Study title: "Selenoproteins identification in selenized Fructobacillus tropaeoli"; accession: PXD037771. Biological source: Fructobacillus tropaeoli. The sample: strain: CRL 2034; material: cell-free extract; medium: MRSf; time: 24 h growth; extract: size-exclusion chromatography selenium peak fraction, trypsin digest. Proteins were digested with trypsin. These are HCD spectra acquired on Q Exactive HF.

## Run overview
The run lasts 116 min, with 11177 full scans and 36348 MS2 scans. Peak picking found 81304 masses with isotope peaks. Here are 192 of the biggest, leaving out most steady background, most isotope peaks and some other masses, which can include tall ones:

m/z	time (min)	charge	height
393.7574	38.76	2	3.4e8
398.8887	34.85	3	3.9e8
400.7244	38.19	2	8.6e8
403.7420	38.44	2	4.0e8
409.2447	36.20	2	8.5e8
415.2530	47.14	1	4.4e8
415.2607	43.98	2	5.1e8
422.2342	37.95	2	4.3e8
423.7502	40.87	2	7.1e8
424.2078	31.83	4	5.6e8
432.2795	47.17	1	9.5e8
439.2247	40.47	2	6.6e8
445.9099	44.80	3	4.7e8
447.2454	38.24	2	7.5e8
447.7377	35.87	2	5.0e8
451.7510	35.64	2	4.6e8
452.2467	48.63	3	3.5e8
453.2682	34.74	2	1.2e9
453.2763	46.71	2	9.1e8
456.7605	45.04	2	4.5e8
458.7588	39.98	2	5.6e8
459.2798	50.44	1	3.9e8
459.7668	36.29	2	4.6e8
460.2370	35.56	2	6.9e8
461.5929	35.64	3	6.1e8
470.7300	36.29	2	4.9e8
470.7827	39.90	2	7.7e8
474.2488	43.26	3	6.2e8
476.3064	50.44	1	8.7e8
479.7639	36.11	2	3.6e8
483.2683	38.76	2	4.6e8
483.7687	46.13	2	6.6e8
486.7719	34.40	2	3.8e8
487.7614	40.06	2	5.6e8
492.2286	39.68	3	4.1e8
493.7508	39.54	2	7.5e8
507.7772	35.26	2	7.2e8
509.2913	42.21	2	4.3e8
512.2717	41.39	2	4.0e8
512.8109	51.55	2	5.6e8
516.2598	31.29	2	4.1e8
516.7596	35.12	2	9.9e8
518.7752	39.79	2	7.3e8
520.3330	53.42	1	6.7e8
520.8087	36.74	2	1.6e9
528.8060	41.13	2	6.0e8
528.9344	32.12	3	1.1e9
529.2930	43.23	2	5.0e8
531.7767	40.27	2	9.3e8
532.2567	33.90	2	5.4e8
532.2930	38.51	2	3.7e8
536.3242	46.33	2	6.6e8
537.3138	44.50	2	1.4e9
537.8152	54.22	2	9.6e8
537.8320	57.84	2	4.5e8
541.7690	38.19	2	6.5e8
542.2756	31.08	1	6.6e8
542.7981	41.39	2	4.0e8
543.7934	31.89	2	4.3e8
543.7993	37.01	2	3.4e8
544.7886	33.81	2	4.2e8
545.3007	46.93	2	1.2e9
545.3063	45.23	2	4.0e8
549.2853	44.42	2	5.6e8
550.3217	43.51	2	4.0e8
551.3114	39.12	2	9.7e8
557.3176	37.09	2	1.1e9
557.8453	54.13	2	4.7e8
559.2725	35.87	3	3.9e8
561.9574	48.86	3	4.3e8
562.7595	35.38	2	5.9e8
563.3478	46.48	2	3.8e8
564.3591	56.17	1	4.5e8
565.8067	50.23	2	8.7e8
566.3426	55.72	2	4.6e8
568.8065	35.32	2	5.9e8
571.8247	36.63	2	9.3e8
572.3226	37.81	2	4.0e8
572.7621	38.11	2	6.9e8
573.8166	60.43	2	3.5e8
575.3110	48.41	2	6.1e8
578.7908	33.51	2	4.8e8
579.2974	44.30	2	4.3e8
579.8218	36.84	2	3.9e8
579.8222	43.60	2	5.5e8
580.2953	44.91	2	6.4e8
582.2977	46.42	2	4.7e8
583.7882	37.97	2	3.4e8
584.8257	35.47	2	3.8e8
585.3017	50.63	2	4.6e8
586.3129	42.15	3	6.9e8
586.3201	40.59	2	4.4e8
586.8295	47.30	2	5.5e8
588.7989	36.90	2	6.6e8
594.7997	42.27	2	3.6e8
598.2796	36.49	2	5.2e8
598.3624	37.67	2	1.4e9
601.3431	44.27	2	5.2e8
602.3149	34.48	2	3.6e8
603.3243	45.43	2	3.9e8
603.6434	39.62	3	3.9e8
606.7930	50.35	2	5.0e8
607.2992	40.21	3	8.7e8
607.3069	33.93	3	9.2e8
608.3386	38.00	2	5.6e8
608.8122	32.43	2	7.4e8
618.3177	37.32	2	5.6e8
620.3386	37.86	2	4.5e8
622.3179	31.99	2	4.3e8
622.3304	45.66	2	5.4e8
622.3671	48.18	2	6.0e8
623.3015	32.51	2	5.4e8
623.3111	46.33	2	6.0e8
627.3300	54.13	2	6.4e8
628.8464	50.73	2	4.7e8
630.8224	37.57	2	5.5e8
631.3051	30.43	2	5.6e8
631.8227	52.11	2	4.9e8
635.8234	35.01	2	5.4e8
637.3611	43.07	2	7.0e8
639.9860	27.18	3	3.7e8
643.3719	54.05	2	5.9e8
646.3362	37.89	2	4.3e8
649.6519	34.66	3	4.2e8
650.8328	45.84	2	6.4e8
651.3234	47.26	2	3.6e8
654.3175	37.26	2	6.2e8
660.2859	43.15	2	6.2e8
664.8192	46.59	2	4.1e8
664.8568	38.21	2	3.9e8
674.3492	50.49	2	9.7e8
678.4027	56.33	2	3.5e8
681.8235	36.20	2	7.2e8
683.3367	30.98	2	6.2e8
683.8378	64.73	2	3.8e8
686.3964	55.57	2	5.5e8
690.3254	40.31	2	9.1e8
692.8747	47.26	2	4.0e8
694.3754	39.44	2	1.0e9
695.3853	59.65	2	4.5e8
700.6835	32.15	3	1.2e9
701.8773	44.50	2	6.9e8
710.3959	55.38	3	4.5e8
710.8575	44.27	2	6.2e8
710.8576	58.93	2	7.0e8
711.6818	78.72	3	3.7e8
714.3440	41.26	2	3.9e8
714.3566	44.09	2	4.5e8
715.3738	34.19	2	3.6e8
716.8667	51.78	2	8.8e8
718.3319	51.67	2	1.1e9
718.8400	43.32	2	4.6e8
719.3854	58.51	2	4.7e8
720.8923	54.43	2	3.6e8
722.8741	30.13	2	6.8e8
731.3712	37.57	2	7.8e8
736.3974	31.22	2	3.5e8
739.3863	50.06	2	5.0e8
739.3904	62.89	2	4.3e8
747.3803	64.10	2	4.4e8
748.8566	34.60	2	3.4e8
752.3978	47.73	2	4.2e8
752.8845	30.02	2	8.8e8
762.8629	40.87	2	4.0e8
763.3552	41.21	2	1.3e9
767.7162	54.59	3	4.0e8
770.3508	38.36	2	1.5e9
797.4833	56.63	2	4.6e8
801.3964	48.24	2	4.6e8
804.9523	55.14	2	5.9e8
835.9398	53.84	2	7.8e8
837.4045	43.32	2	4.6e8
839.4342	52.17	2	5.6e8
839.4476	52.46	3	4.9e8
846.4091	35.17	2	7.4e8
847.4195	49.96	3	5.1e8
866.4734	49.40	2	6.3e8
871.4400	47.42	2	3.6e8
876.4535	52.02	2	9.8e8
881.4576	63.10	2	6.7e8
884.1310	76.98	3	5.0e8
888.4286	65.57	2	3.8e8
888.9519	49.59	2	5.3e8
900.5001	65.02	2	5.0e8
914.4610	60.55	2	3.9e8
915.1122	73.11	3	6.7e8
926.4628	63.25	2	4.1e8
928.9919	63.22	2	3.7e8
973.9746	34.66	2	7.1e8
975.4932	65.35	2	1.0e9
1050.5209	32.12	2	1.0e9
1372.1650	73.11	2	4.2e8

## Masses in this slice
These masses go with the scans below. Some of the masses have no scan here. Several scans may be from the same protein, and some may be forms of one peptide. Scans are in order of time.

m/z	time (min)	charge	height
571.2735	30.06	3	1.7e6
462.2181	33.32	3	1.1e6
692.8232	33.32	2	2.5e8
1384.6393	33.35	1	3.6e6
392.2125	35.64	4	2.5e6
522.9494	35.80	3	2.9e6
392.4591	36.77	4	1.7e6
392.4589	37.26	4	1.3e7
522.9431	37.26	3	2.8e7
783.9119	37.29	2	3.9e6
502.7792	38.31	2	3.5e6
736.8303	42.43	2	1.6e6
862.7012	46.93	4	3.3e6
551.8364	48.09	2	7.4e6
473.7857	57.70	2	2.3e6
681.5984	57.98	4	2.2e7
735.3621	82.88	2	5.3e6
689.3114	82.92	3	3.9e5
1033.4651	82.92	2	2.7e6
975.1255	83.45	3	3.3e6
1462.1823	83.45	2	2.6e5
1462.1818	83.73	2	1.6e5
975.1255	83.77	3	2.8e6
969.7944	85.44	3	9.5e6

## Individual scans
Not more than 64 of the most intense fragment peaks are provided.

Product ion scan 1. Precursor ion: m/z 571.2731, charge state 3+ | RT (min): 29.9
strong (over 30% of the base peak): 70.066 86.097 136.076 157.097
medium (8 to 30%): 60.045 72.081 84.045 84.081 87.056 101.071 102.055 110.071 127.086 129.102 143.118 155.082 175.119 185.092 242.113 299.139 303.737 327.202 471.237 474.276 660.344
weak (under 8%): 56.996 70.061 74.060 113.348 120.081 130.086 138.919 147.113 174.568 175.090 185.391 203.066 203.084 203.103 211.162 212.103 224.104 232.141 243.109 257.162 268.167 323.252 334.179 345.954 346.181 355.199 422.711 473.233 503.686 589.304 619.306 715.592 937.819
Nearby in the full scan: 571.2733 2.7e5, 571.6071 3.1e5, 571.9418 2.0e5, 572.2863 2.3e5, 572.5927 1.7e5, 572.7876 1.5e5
Potential peptides:
#1 SPGIYYNQEADKNGR (confidence 99%)
Protein: DNA-directed RNA polymerase subunit beta (rpoB, A0A3F3HHE0)
Assignments:
| m/z | ion |
|---|---|
| 175.12 | y1 +R |
| 232.14 | y2 +G |
| 346.18 | y3 +N |
| 474.28 | y4 +K |
| 589.30 | y5 +D |
| 660.34 | y6 +A |
| 185.09 | b2 +SP |
| 242.11 | b3 +G |
| 355.20 | b4 +I |
| 224.10 | b3-H2O |
| 60.05 | a1 |
| 157.10 | a2 |
| 327.20 | a4 |
| 127.09 | internal-PG-CO |
| 155.08 | internal-PG |
| 243.11 | internal-NQ |
| 268.17 | internal-PGI |
| 334.18 | internal-GIY |
| 70.07 | imm. P |
| 84.05 | imm. E-H2O |
| 84.08 | imm. K-NH3 |
| 86.10 | imm. L/I |
| 87.06 | imm. N |
| 101.07 | imm. Q |
| 102.06 | imm. E |
| 136.08 | imm. Y |

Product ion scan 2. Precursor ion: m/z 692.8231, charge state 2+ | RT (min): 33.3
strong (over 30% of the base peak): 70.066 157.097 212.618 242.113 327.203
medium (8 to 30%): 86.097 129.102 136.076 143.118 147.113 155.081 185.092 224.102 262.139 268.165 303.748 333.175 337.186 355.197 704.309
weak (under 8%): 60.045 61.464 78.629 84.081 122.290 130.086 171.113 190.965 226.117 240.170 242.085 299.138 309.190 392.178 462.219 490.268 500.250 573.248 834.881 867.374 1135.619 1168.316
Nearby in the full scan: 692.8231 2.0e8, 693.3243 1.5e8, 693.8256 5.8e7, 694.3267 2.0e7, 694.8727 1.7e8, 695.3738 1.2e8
Against scan 1, this peptide measures about 327.17 Da lighter. Shared peaks include that scan's b2, b3 and b4. Shifted by that mass: scan 1's y4 to 147.11 (y1 here), y5 to 262.14 (y2 here), y6 to 333.18 (y3 here).
Potential peptides:
#1 SPGIYYNQEADK (confidence 99%)
Protein: DNA-directed RNA polymerase subunit beta (rpoB, A0A3F3HHE0)
Assignments:
| m/z | ion |
|---|---|
| 147.11 | y1 +K |
| 262.14 | y2 +D |
| 333.18 | y3 +A |
| 462.22 | y4 +E |
| 867.37 | y7 +YNQ |
| 185.09 | b2 +SP |
| 242.11 | b3 +G |
| 355.20 | b4 +I |
| 129.10 | y1-H2O |
| 130.09 | y1-NH3 |
| 573.25 | y5-NH3 |
| 224.10 | b3-H2O |
| 337.19 | b4-H2O |
| 500.25 | b5-H2O |
| 60.05 | a1 |
| 157.10 | a2 |
| 327.20 | a4 |
| 143.12 | internal-GI-CO |
| 155.08 | internal-PG |
| 171.11 | internal-GI |
| 268.17 | internal-PGI |
| 70.07 | imm. P |
| 84.08 | imm. K-NH3 |
| 86.10 | imm. L/I |
| 136.08 | imm. Y |

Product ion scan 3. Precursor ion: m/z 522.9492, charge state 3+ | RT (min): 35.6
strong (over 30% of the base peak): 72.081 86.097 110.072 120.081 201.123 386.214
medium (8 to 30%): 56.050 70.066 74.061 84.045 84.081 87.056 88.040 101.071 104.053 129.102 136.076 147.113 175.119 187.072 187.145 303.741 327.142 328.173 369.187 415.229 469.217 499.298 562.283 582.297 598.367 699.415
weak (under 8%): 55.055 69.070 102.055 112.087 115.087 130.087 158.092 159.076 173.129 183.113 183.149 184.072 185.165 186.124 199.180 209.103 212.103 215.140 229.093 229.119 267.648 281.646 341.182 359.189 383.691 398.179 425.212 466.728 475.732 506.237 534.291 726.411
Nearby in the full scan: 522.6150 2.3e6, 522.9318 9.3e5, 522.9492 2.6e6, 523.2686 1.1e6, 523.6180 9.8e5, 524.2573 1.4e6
Potential peptides:
#1 NGRPHFGTTVIPNR with an M+1 precursor (confidence 99%)
Protein: DNA-directed RNA polymerase subunit beta (rpoB, A0A3F3HHE0)
Assignments:
| m/z | ion |
|---|---|
| 175.12 | y1 +R |
| 386.21 | y3 +PN |
| 499.30 | y4 +I |
| 598.37 | y5 +V |
| 699.42 | y6 +T |
| 328.17 | b3 +NGR |
| 562.28 | b5 +PH |
| 281.65 | b5 2+ |
| 383.69 | b7 2+ +FG |
| 158.09 | y1-NH3 |
| 369.19 | y3-NH3 |
| 425.21 | b8-H2O 2+ |
| 475.73 | b9-H2O 2+ |
| 582.30 | b11-NH3 2+ |
| 87.06 | a1 |
| 534.29 | a5 |
| 159.08 | internal-GT |
| 173.13 | internal-TV-CO |
| 183.11 | internal-TV-H2O |
| 201.12 | internal-TV |
| 212.10 | internal-PN |
| 359.19 | internal-GTTV |
| 70.07 | imm. P |
| 72.08 | imm. V |
| 74.06 | imm. T |
| 86.10 | imm. L/I |
| 110.07 | imm. H |
| 112.09 | imm. R-NH3 |
| 120.08 | imm. F |

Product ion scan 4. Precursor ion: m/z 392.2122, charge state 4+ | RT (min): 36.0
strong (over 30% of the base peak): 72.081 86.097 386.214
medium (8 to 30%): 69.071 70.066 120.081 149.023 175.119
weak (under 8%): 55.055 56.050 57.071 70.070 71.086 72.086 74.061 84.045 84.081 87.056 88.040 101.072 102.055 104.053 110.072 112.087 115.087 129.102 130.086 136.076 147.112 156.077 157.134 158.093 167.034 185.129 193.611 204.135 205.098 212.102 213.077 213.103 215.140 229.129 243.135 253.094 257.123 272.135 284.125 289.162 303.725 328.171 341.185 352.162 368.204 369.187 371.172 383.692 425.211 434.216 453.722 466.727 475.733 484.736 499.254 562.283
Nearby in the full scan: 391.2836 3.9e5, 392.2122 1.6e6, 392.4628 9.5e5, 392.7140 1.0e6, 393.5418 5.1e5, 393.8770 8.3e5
Potential peptides:
#1 NGRPHFGTTVIPNR (confidence 99%)
Protein: DNA-directed RNA polymerase subunit beta (rpoB, A0A3F3HHE0)
Assignments:
| m/z | ion |
|---|---|
| 175.12 | y1 +R |
| 289.16 | y2 +N |
| 386.21 | y3 +P |
| 193.61 | y3 2+ |
| 328.17 | b3 +NGR |
| 562.28 | b5 +PH |
| 383.69 | b7 2+ +FG |
| 434.22 | b8 2+ +T |
| 484.74 | b9 2+ +T |
| 158.09 | y1-NH3 |
| 272.14 | y2-NH3 |
| 368.20 | y3-H2O |
| 369.19 | y3-NH3 |
| 156.08 | b3-NH3 2+ |
| 425.21 | b8-H2O 2+ |
| 475.73 | b9-H2O 2+ |
| 87.06 | a1 |
| 205.10 | internal-FG |
| 212.10 | internal-PN |
| 70.07 | imm. P |
| 72.08 | imm. V |
| 74.06 | imm. T |
| 86.10 | imm. L/I |
| 110.07 | imm. H |
| 112.09 | imm. R-NH3 |
| 120.08 | imm. F |

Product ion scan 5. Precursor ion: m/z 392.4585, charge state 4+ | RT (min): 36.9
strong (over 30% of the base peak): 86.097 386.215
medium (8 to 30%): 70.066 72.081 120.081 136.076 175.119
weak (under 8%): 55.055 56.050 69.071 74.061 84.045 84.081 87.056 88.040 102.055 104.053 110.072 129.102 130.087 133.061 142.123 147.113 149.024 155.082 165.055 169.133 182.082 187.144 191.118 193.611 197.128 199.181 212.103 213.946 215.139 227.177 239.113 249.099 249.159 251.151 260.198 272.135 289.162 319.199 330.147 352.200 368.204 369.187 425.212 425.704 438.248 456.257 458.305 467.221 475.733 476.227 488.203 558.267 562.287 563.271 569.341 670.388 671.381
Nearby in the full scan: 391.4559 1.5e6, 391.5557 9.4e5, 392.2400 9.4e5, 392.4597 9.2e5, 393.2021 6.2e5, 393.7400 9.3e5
Potential peptides:
#1 N(deam)GRPHFGTTVIPNR (confidence 40%)
#2 other (confidence 60%)
Protein: DNA-directed RNA polymerase subunit beta (rpoB, A0A3F3HHE0), if the peptide is right
Assignments:
| m/z | ion |
|---|---|
| 175.12 | y1 +R |
| 289.16 | y2 +N |
| 386.22 | y3 +P |
| 193.61 | y3 2+ |
| 563.27 | b5 |
| 272.14 | y2-NH3 |
| 368.20 | y3-H2O |
| 369.19 | y3-NH3 |
| 425.70 | b8-H2O 2+ |
| 476.23 | b9-H2O 2+ |
| 88.04 | a1 |
| 212.10 | internal-PN |
| 70.07 | imm. P |
| 72.08 | imm. V |
| 74.06 | imm. T |
| 86.10 | imm. L/I |
| 87.06 | imm. N |
| 110.07 | imm. H |
| 120.08 | imm. F |

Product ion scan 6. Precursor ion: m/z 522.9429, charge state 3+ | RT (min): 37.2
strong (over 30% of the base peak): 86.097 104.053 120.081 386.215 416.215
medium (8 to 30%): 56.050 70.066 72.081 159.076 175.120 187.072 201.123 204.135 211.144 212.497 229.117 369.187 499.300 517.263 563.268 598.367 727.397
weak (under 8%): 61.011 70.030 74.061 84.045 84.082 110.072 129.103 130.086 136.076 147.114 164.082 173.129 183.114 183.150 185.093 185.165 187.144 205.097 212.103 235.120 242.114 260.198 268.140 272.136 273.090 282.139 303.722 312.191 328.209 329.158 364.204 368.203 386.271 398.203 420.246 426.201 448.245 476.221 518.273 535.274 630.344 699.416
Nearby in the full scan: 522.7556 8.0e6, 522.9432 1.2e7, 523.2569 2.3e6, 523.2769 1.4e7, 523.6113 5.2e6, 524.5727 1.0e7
Against scan 4, the neutral mass is about 0.99 Da heavier. Recurring here: scan 4's y1 and y3. Moved by the same mass: that scan's b3 to 329.16, b5 to 563.27.
Potential peptides:
#1 N(deam)GRPHFGTTVIPNR (confidence 98%)
Protein: DNA-directed RNA polymerase subunit beta (rpoB, A0A3F3HHE0)
Assignments:
| m/z | ion |
|---|---|
| 175.12 | y1 +R |
| 386.22 | y3 +PN |
| 499.30 | y4 +I |
| 598.37 | y5 +V |
| 699.42 | y6 +T |
| 329.16 | b3 +N(deam)GR |
| 563.27 | b5 +PH |
| 282.14 | b5 2+ |
| 272.14 | y2-NH3 |
| 368.20 | y3-H2O |
| 369.19 | y3-NH3 |
| 420.25 | y8-H2O 2+ |
| 205.10 | b4-NH3 2+ |
| 476.22 | b9-H2O 2+ |
| 535.27 | a5 |
| 517.26 | parent-NH3 3+ |
| 159.08 | internal-GT |
| 173.13 | internal-TV-CO |
| 183.11 | internal-TV-H2O |
| 183.15 | internal-IP-CO |
| 201.12 | internal-TV |
| 211.14 | internal-IP |
| 212.10 | internal-PN |
| 235.12 | internal-PH |
| 448.25 | internal-GRPH |
| 70.07 | imm. P |
| 72.08 | imm. V |
| 74.06 | imm. T |
| 86.10 | imm. L/I |
| 110.07 | imm. H |
| 120.08 | imm. F |

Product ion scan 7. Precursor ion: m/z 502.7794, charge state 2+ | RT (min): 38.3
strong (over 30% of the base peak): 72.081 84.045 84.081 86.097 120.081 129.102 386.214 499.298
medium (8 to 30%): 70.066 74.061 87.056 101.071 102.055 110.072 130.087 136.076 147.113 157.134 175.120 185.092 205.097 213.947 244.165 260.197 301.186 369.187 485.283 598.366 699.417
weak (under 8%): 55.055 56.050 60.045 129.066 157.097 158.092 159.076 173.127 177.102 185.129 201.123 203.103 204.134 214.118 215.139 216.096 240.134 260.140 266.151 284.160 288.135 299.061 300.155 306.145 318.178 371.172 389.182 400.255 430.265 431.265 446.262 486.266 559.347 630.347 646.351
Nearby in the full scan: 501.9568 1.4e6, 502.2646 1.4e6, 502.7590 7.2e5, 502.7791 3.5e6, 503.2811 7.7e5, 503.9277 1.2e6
Compared with scan 6, the neutral mass is about 562.26 Da lighter. Recurring here: scan 6's y1, y3, y4, y5 and y6.
Potential peptides:
#1 FGTTVIPNR (confidence 99%)
Protein: DNA-directed RNA polymerase subunit beta (rpoB, A0A3F3HHE0)
Assignments:
| m/z | ion |
|---|---|
| 175.12 | y1 +R |
| 386.21 | y3 +PN |
| 499.30 | y4 +I |
| 598.37 | y5 +V |
| 699.42 | y6 +T |
| 205.10 | b2 +FG |
| 306.15 | b3 +T |
| 158.09 | y1-NH3 |
| 369.19 | y3-NH3 |
| 288.14 | b3-H2O |
| 389.18 | b4-H2O |
| 177.10 | a2 |
| 159.08 | internal-GT |
| 173.13 | internal-TV-CO |
| 185.09 | internal-TT-H2O |
| 201.12 | internal-TV |
| 203.10 | internal-TT |
| 70.07 | imm. P |
| 72.08 | imm. V |
| 74.06 | imm. T |
| 86.10 | imm. L/I |
| 87.06 | imm. N |
| 120.08 | imm. F |

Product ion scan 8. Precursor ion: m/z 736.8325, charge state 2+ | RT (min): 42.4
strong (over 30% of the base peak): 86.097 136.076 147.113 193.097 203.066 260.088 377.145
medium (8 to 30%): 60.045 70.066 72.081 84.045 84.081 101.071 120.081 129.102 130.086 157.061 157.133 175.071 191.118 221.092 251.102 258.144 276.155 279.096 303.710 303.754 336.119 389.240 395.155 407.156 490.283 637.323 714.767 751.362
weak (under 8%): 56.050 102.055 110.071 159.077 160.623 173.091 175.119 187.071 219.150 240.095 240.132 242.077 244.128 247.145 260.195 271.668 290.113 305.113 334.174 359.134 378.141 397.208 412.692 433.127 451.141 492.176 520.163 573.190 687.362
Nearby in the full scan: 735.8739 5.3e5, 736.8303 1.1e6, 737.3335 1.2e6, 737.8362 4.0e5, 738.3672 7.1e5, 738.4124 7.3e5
Potential peptides:
#1 SDGYDALNM(ox)TLEK (confidence 99%)
Protein: DNA-directed RNA polymerase subunit beta (rpoB, A0A3F3HHE0)
Assignments:
| m/z | ion |
|---|---|
| 147.11 | y1 +K |
| 276.16 | y2 +E |
| 389.24 | y3 +L |
| 490.28 | y4 +T |
| 637.32 | y5 +M(ox) |
| 751.36 | y6 +N |
| 203.07 | b2 +SD |
| 260.09 | b3 +G |
| 129.10 | y1-H2O |
| 130.09 | y1-NH3 |
| 258.14 | y2-H2O |
| 687.36 | y6-CH4SO |
| 242.08 | b3-H2O |
| 520.16 | b5-H2O |
| 60.05 | a1 |
| 175.07 | a2 |
| 159.08 | internal-DA-CO |
| 187.07 | internal-DA |
| 193.10 | internal-GY-CO |
| 221.09 | internal-GY |
| 251.10 | internal-YD-CO |
| 279.10 | internal-YD |
| 336.12 | internal-DGY |
| 407.16 | internal-GYDA |
| 84.05 | imm. E-H2O |
| 84.08 | imm. K-NH3 |
| 86.10 | imm. L/I |
| 102.06 | imm. E |
| 136.08 | imm. Y |

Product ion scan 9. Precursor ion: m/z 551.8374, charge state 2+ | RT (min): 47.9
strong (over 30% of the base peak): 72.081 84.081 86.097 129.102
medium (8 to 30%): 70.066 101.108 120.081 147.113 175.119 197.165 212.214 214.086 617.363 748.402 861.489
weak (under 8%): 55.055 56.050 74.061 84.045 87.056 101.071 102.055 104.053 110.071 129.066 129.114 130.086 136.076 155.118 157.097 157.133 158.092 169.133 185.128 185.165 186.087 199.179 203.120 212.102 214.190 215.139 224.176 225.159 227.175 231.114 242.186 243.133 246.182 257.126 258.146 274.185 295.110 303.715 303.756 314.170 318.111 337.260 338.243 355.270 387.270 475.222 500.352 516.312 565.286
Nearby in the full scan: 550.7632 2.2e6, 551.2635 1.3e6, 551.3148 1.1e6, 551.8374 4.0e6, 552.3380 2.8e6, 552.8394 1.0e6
Potential peptides:
#1 KLLMTELVR (confidence 99%)
Protein: DNA-directed RNA polymerase subunit beta (rpoB, A0A3F3HHE0)
Assignments:
| m/z | ion |
|---|---|
| 175.12 | y1 +R |
| 274.19 | y2 +V |
| 387.27 | y3 +L |
| 516.31 | y4 +E |
| 617.36 | y5 +T |
| 748.40 | y6 +M |
| 861.49 | y7 +L |
| 242.19 | b2 +KL |
| 355.27 | b3 +L |
| 158.09 | y1-NH3 |
| 224.18 | b2-H2O |
| 225.16 | b2-NH3 |
| 337.26 | b3-H2O |
| 338.24 | b3-NH3 |
| 101.11 | a1 |
| 214.19 | a2 |
| 475.22 | internal-LMTE |
| 72.08 | imm. V |
| 74.06 | imm. T |
| 84.05 | imm. E-H2O |
| 84.08 | imm. K-NH3 |
| 86.10 | imm. L/I |
| 102.06 | imm. E |
| 104.05 | imm. M |
| 129.11 | imm. R |

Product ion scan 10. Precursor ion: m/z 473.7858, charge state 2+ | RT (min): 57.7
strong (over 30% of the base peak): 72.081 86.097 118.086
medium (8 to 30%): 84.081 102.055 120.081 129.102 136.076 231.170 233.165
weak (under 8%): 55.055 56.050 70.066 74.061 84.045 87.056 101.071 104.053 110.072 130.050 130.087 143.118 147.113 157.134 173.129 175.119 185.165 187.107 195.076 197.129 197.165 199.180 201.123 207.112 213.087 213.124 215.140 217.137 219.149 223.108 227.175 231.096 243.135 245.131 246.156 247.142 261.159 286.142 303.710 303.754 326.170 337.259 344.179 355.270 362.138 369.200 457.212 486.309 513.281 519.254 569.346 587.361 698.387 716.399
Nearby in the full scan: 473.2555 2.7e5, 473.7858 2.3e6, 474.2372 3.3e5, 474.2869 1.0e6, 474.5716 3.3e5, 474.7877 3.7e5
Compared with scan 9, the neutral mass is about 156.10 Da lighter. The peaks in common include that scan's b3. Moved by the same mass: scan 9's y2 to 118.09 (y1 here), y3 to 231.17 (y2 here).
Potential peptides:
#1 KLLMTELV (confidence 95%)
Protein: DNA-directed RNA polymerase subunit beta (rpoB, A0A3F3HHE0)
Assignments:
| m/z | ion |
|---|---|
| 118.09 | y1 +V |
| 231.17 | y2 +L |
| 355.27 | b3 +KLL |
| 486.31 | b4 +M |
| 587.36 | b5 +T |
| 716.40 | b6 +E |
| 337.26 | b3-H2O |
| 569.35 | b5-H2O |
| 698.39 | b6-H2O |
| 199.18 | internal-LL-CO |
| 213.09 | internal-TE-H2O |
| 215.14 | internal-EL-CO |
| 217.14 | internal-LM-CO |
| 227.18 | internal-LL |
| 231.10 | internal-TE |
| 243.14 | internal-EL |
| 245.13 | internal-LM |
| 326.17 | internal-TEL-H2O |
| 344.18 | internal-TEL |
| 362.14 | internal-MTE |
| 72.08 | imm. V |
| 74.06 | imm. T |
| 84.05 | imm. E-H2O |
| 84.08 | imm. K-NH3 |
| 86.10 | imm. L/I |
| 102.06 | imm. E |
| 104.05 | imm. M |

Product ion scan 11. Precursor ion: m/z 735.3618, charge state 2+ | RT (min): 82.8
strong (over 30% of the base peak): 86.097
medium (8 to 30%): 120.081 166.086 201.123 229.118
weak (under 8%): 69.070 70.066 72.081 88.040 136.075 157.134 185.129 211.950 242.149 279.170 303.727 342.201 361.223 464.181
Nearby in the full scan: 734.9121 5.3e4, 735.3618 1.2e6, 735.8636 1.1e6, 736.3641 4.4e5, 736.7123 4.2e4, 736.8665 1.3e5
Potential peptides:
#1 ALGFGSDSDIIDIF (confidence 60%)
#2 other (confidence 40%)
Protein: DNA-directed RNA polymerase subunit beta (rpoB, A0A3F3HHE0), if the peptide is right
Assignments:
| m/z | ion |
|---|---|
| 166.09 | y1 +F |
| 279.17 | y2 +I |
| 185.13 | b2 +AL |
| 242.15 | b3 +G |
| 157.13 | a2 |
| 201.12 | internal-DI-CO |
| 229.12 | internal-DI |
| 342.20 | internal-DII |
| 86.10 | imm. L/I |
| 88.04 | imm. D |
| 120.08 | imm. F |

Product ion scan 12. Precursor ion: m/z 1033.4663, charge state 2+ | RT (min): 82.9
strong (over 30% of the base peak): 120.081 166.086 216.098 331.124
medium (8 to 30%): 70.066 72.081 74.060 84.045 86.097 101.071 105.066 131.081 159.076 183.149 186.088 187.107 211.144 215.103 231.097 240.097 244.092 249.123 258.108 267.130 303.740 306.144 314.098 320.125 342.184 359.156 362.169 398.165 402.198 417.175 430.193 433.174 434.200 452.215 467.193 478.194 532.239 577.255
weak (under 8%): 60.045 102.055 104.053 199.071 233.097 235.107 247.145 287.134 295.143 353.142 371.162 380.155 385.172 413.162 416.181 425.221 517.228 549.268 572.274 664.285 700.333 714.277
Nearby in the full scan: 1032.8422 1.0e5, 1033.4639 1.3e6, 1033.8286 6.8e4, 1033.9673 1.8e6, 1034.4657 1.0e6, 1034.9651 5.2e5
Potential peptides:
#1 SQDVFFGDFPLMTEQGTF (confidence 85%)
#2 other (confidence 15%)
Protein: DNA-directed RNA polymerase subunit beta (rpoB, A0A3F3HHE0)
Assignments:
| m/z | ion |
|---|---|
| 166.09 | y1 +F |
| 267.13 | y2 +T |
| 452.22 | y4 +QG |
| 216.10 | b2 +SQ |
| 331.12 | b3 +D |
| 430.19 | b4 +V |
| 577.26 | b5 +F |
| 249.12 | y2-H2O |
| 306.14 | y3-H2O |
| 434.20 | y4-H2O |
| 664.29 | y6-H2O |
| 199.07 | b2-NH3 |
| 314.10 | b3-NH3 |
| 413.16 | b4-NH3 |
| 60.05 | a1 |
| 402.20 | a4 |
| 549.27 | a5 |
| 131.08 | internal-GT-CO |
| 159.08 | internal-GT |
| 183.15 | internal-PL-CO |
| 186.09 | internal-QG |
| 187.11 | internal-DV-CO |
| 211.14 | internal-PL |
| 215.10 | internal-DV |
| 231.10 | internal-TE |
| 233.10 | internal-MT |
| 240.10 | internal-EQ-H2O |
| 244.09 | internal-QD |
| 247.15 | internal-VF |
| 258.11 | internal-EQ |
| 287.13 | internal-QGT |
| 295.14 | internal-FF |
| 320.13 | internal-FGD |
| 342.18 | internal-PLM |
| 359.16 | internal-TEQ |
| 362.17 | internal-DVF |
| 417.18 | internal-GDFP |
| 467.19 | internal-FFGD |
| 572.27 | internal-PLMTE |
| 700.33 | internal-PLMTEQ |
| 70.07 | imm. P |
| 72.08 | imm. V |
| 74.06 | imm. T |
| 84.05 | imm. E-H2O |
| 86.10 | imm. L/I |
| 101.07 | imm. Q |
| 102.06 | imm. E |
| 104.05 | imm. M |
| 120.08 | imm. F |

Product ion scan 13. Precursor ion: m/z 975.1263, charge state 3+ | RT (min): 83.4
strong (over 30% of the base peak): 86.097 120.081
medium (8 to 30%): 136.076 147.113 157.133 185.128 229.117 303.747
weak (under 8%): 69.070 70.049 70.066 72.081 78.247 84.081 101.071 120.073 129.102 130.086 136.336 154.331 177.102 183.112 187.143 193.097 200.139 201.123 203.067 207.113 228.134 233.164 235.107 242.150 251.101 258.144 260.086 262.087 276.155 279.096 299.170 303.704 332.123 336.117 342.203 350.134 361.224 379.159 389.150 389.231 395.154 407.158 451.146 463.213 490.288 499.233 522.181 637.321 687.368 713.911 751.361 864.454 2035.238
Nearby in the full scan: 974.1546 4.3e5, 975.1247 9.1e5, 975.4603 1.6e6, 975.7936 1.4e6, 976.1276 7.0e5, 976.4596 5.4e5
Against scan 8, this peptide measures about 1450.71 Da heavier. Shared peaks include that scan's y1, y2, y4, y5 and y6.
Potential peptides:
#1 ALGFGSDSDIIDIFSDGYDALNM(ox)TLEK (confidence 90%)
Protein: DNA-directed RNA polymerase subunit beta (rpoB, A0A3F3HHE0)
Assignments:
| m/z | ion |
|---|---|
| 147.11 | y1 +K |
| 276.16 | y2 +E |
| 490.29 | y4 +TL |
| 637.32 | y5 +M(ox) |
| 751.36 | y6 +N |
| 864.45 | y7 +L |
| 185.13 | b2 +AL |
| 242.15 | b3 +G |
| 129.10 | y1-H2O |
| 130.09 | y1-NH3 |
| 258.14 | y2-H2O |
| 687.37 | y6-CH4SO |
| 157.13 | a2 |
| 200.14 | internal-LN-CO |
| 201.12 | internal-DI-CO |
| 203.07 | internal-SD |
| 207.11 | internal-FS-CO |
| 228.13 | internal-LN |
| 229.12 | internal-DI |
| 235.11 | internal-FS |
| 251.10 | internal-YD-CO |
| 260.09 | internal-GSD |
| 262.09 | internal-NM(ox) |
| 279.10 | internal-YD |
| 299.17 | internal-ALN |
| 332.12 | internal-FSD-H2O |
| 336.12 | internal-DGY |
| 342.20 | internal-DII |
| 350.13 | internal-FSD |
| 407.16 | internal-FGSD |
| 451.15 | internal-DGYD |
| 84.08 | imm. K-NH3 |
| 86.10 | imm. L/I |
| 120.08 | imm. F |
| 136.08 | imm. Y |

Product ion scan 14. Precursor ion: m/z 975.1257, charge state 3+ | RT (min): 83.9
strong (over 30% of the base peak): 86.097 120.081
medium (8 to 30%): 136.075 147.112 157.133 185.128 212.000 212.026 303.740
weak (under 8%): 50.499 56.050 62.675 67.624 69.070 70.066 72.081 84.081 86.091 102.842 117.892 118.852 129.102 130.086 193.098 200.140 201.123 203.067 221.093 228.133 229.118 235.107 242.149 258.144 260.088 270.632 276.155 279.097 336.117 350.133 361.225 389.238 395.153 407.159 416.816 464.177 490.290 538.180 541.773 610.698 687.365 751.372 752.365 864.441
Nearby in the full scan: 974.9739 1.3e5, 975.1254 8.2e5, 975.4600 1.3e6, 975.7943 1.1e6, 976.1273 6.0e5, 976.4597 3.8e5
Same precursor as scan 13 and at about the same time. Shared peaks include that scan's b2, b3, y1, y2, y4, y6 and y7.
Potential peptides:
#1 ALGFGSDSDIIDIFSDGYDALNM(ox)TLEK (confidence 90%)
Protein: DNA-directed RNA polymerase subunit beta (rpoB, A0A3F3HHE0)
Assignments:
| m/z | ion |
|---|---|
| 147.11 | y1 +K |
| 276.16 | y2 +E |
| 389.24 | y3 +L |
| 490.29 | y4 +T |
| 751.37 | y6 +NM(ox) |
| 864.44 | y7 +L |
| 185.13 | b2 +AL |
| 242.15 | b3 +G |
| 129.10 | y1-H2O |
| 130.09 | y1-NH3 |
| 258.14 | y2-H2O |
| 687.37 | y6-CH4SO |
| 157.13 | a2 |
| 193.10 | internal-GY-CO |
| 200.14 | internal-LN-CO |
| 201.12 | internal-DI-CO |
| 203.07 | internal-SD |
| 221.09 | internal-GY |
| 228.13 | internal-LN |
| 229.12 | internal-DI |
| 235.11 | internal-FS |
| 260.09 | internal-GSD |
| 279.10 | internal-YD |
| 336.12 | internal-DGY |
| 350.13 | internal-FSD |
| 84.08 | imm. K-NH3 |
| 86.10 | imm. L/I |
| 120.08 | imm. F |
| 136.08 | imm. Y |

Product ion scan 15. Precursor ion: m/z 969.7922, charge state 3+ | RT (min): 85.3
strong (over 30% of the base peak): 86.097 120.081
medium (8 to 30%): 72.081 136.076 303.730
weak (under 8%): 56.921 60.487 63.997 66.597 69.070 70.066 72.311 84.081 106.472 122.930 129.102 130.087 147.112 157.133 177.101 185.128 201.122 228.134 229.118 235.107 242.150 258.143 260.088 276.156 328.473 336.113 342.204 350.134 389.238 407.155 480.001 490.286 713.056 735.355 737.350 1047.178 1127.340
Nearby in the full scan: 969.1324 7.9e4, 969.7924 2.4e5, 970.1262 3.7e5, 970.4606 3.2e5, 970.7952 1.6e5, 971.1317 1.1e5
Against scan 14, the neutral mass is about 16.00 Da lighter. The peaks in common include scan 14's b2, b3, y1, y2, y3 and y4.
Potential peptides:
#1 ALGFGSDSDIIDIFSDGYDALNMTLEK (confidence 60%)
#2 other (confidence 40%)
Protein: DNA-directed RNA polymerase subunit beta (rpoB, A0A3F3HHE0), if the peptide is right
Assignments:
| m/z | ion |
|---|---|
| 147.11 | y1 +K |
| 276.16 | y2 +E |
| 389.24 | y3 +L |
| 490.29 | y4 +T |
| 185.13 | b2 +AL |
| 242.15 | b3 +G |
| 129.10 | y1-H2O |
| 130.09 | y1-NH3 |
| 258.14 | y2-H2O |
| 157.13 | a2 |
| 201.12 | internal-DI-CO |
| 228.13 | internal-LN |
| 229.12 | internal-DI |
| 235.11 | internal-FS |
| 260.09 | internal-GSD |
| 342.20 | internal-DII |
| 350.13 | internal-FSD |
| 407.16 | internal-FGSD |
| 84.08 | imm. K-NH3 |
| 86.10 | imm. L/I |
| 120.08 | imm. F |
| 136.08 | imm. Y |

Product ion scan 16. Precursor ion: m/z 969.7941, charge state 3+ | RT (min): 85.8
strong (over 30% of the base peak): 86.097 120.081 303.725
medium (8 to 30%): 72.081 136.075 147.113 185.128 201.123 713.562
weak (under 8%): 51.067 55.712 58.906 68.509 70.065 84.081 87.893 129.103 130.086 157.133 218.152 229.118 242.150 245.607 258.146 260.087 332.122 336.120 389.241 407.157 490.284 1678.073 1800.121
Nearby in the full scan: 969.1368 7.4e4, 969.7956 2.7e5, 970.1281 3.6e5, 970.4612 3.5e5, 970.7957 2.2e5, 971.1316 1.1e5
Relative to scan 14, this peptide measures about 15.99 Da lighter. Shared peaks include scan 14's b2, b3, y1, y3 and y4.
Potential peptides:
#1 ALGFGSDSDIIDIFSDGYDALNMTLEK (confidence 60%)
#2 other (confidence 40%)
Protein: DNA-directed RNA polymerase subunit beta (rpoB, A0A3F3HHE0), if the peptide is right
Assignments:
| m/z | ion |
|---|---|
| 147.11 | y1 +K |
| 389.24 | y3 +LE |
| 490.28 | y4 +T |
| 185.13 | b2 +AL |
| 242.15 | b3 +G |
| 129.10 | y1-H2O |
| 130.09 | y1-NH3 |
| 258.15 | y2-H2O |
| 157.13 | a2 |
| 201.12 | internal-DI-CO |
| 229.12 | internal-DI |
| 260.09 | internal-GSD |
| 336.12 | internal-DGY |
| 407.16 | internal-FGSD |
| 84.08 | imm. K-NH3 |
| 86.10 | imm. L/I |
| 120.08 | imm. F |
| 136.08 | imm. Y |

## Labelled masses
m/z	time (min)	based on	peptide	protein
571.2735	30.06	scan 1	SPGIYYNQEADKNGR	rpoB
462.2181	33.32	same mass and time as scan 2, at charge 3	SPGIYYNQEADK	rpoB
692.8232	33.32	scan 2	SPGIYYNQEADK	rpoB
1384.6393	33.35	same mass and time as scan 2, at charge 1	SPGIYYNQEADK	rpoB
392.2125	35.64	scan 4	NGRPHFGTTVIPNR	rpoB
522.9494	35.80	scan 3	NGRPHFGTTVIPNR with an M+1 precursor	rpoB
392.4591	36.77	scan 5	N(deam)GRPHFGTTVIPNR (only a guess)	rpoB, if the peptide is right
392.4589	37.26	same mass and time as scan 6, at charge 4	N(deam)GRPHFGTTVIPNR	rpoB
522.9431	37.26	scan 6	N(deam)GRPHFGTTVIPNR	rpoB
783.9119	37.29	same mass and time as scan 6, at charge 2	N(deam)GRPHFGTTVIPNR	rpoB
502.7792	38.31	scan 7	FGTTVIPNR	rpoB
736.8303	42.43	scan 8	SDGYDALNM(ox)TLEK	rpoB
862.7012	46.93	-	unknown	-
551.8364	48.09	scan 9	KLLMTELVR	rpoB
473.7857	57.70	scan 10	KLLMTELV	rpoB
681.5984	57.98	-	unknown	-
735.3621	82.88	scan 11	ALGFGSDSDIIDIF (uncertain)	rpoB, if the peptide is right
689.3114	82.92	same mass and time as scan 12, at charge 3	SQDVFFGDFPLMTEQGTF	rpoB
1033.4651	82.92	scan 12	SQDVFFGDFPLMTEQGTF	rpoB
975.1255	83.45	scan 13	ALGFGSDSDIIDIFSDGYDALNM(ox)TLEK	rpoB
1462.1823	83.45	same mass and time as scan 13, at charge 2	ALGFGSDSDIIDIFSDGYDALNM(ox)TLEK	rpoB
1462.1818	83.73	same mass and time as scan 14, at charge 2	ALGFGSDSDIIDIFSDGYDALNM(ox)TLEK	rpoB
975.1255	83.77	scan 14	ALGFGSDSDIIDIFSDGYDALNM(ox)TLEK	rpoB
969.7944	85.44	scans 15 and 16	ALGFGSDSDIIDIFSDGYDALNMTLEK (uncertain)	rpoB, if the peptide is right

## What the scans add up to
- Scans 1, 2, 3, 4, 6, 7, 8, 9, 10, 12, 13 and 14: 9 peptides of DNA-directed RNA polymerase subunit beta (rpoB, A0A3F3HHE0). These scans cover residues 108-125, 141-166 and 189-224 of its 1205 residues. Scans 5, 11, 15 and 16 may belong here too.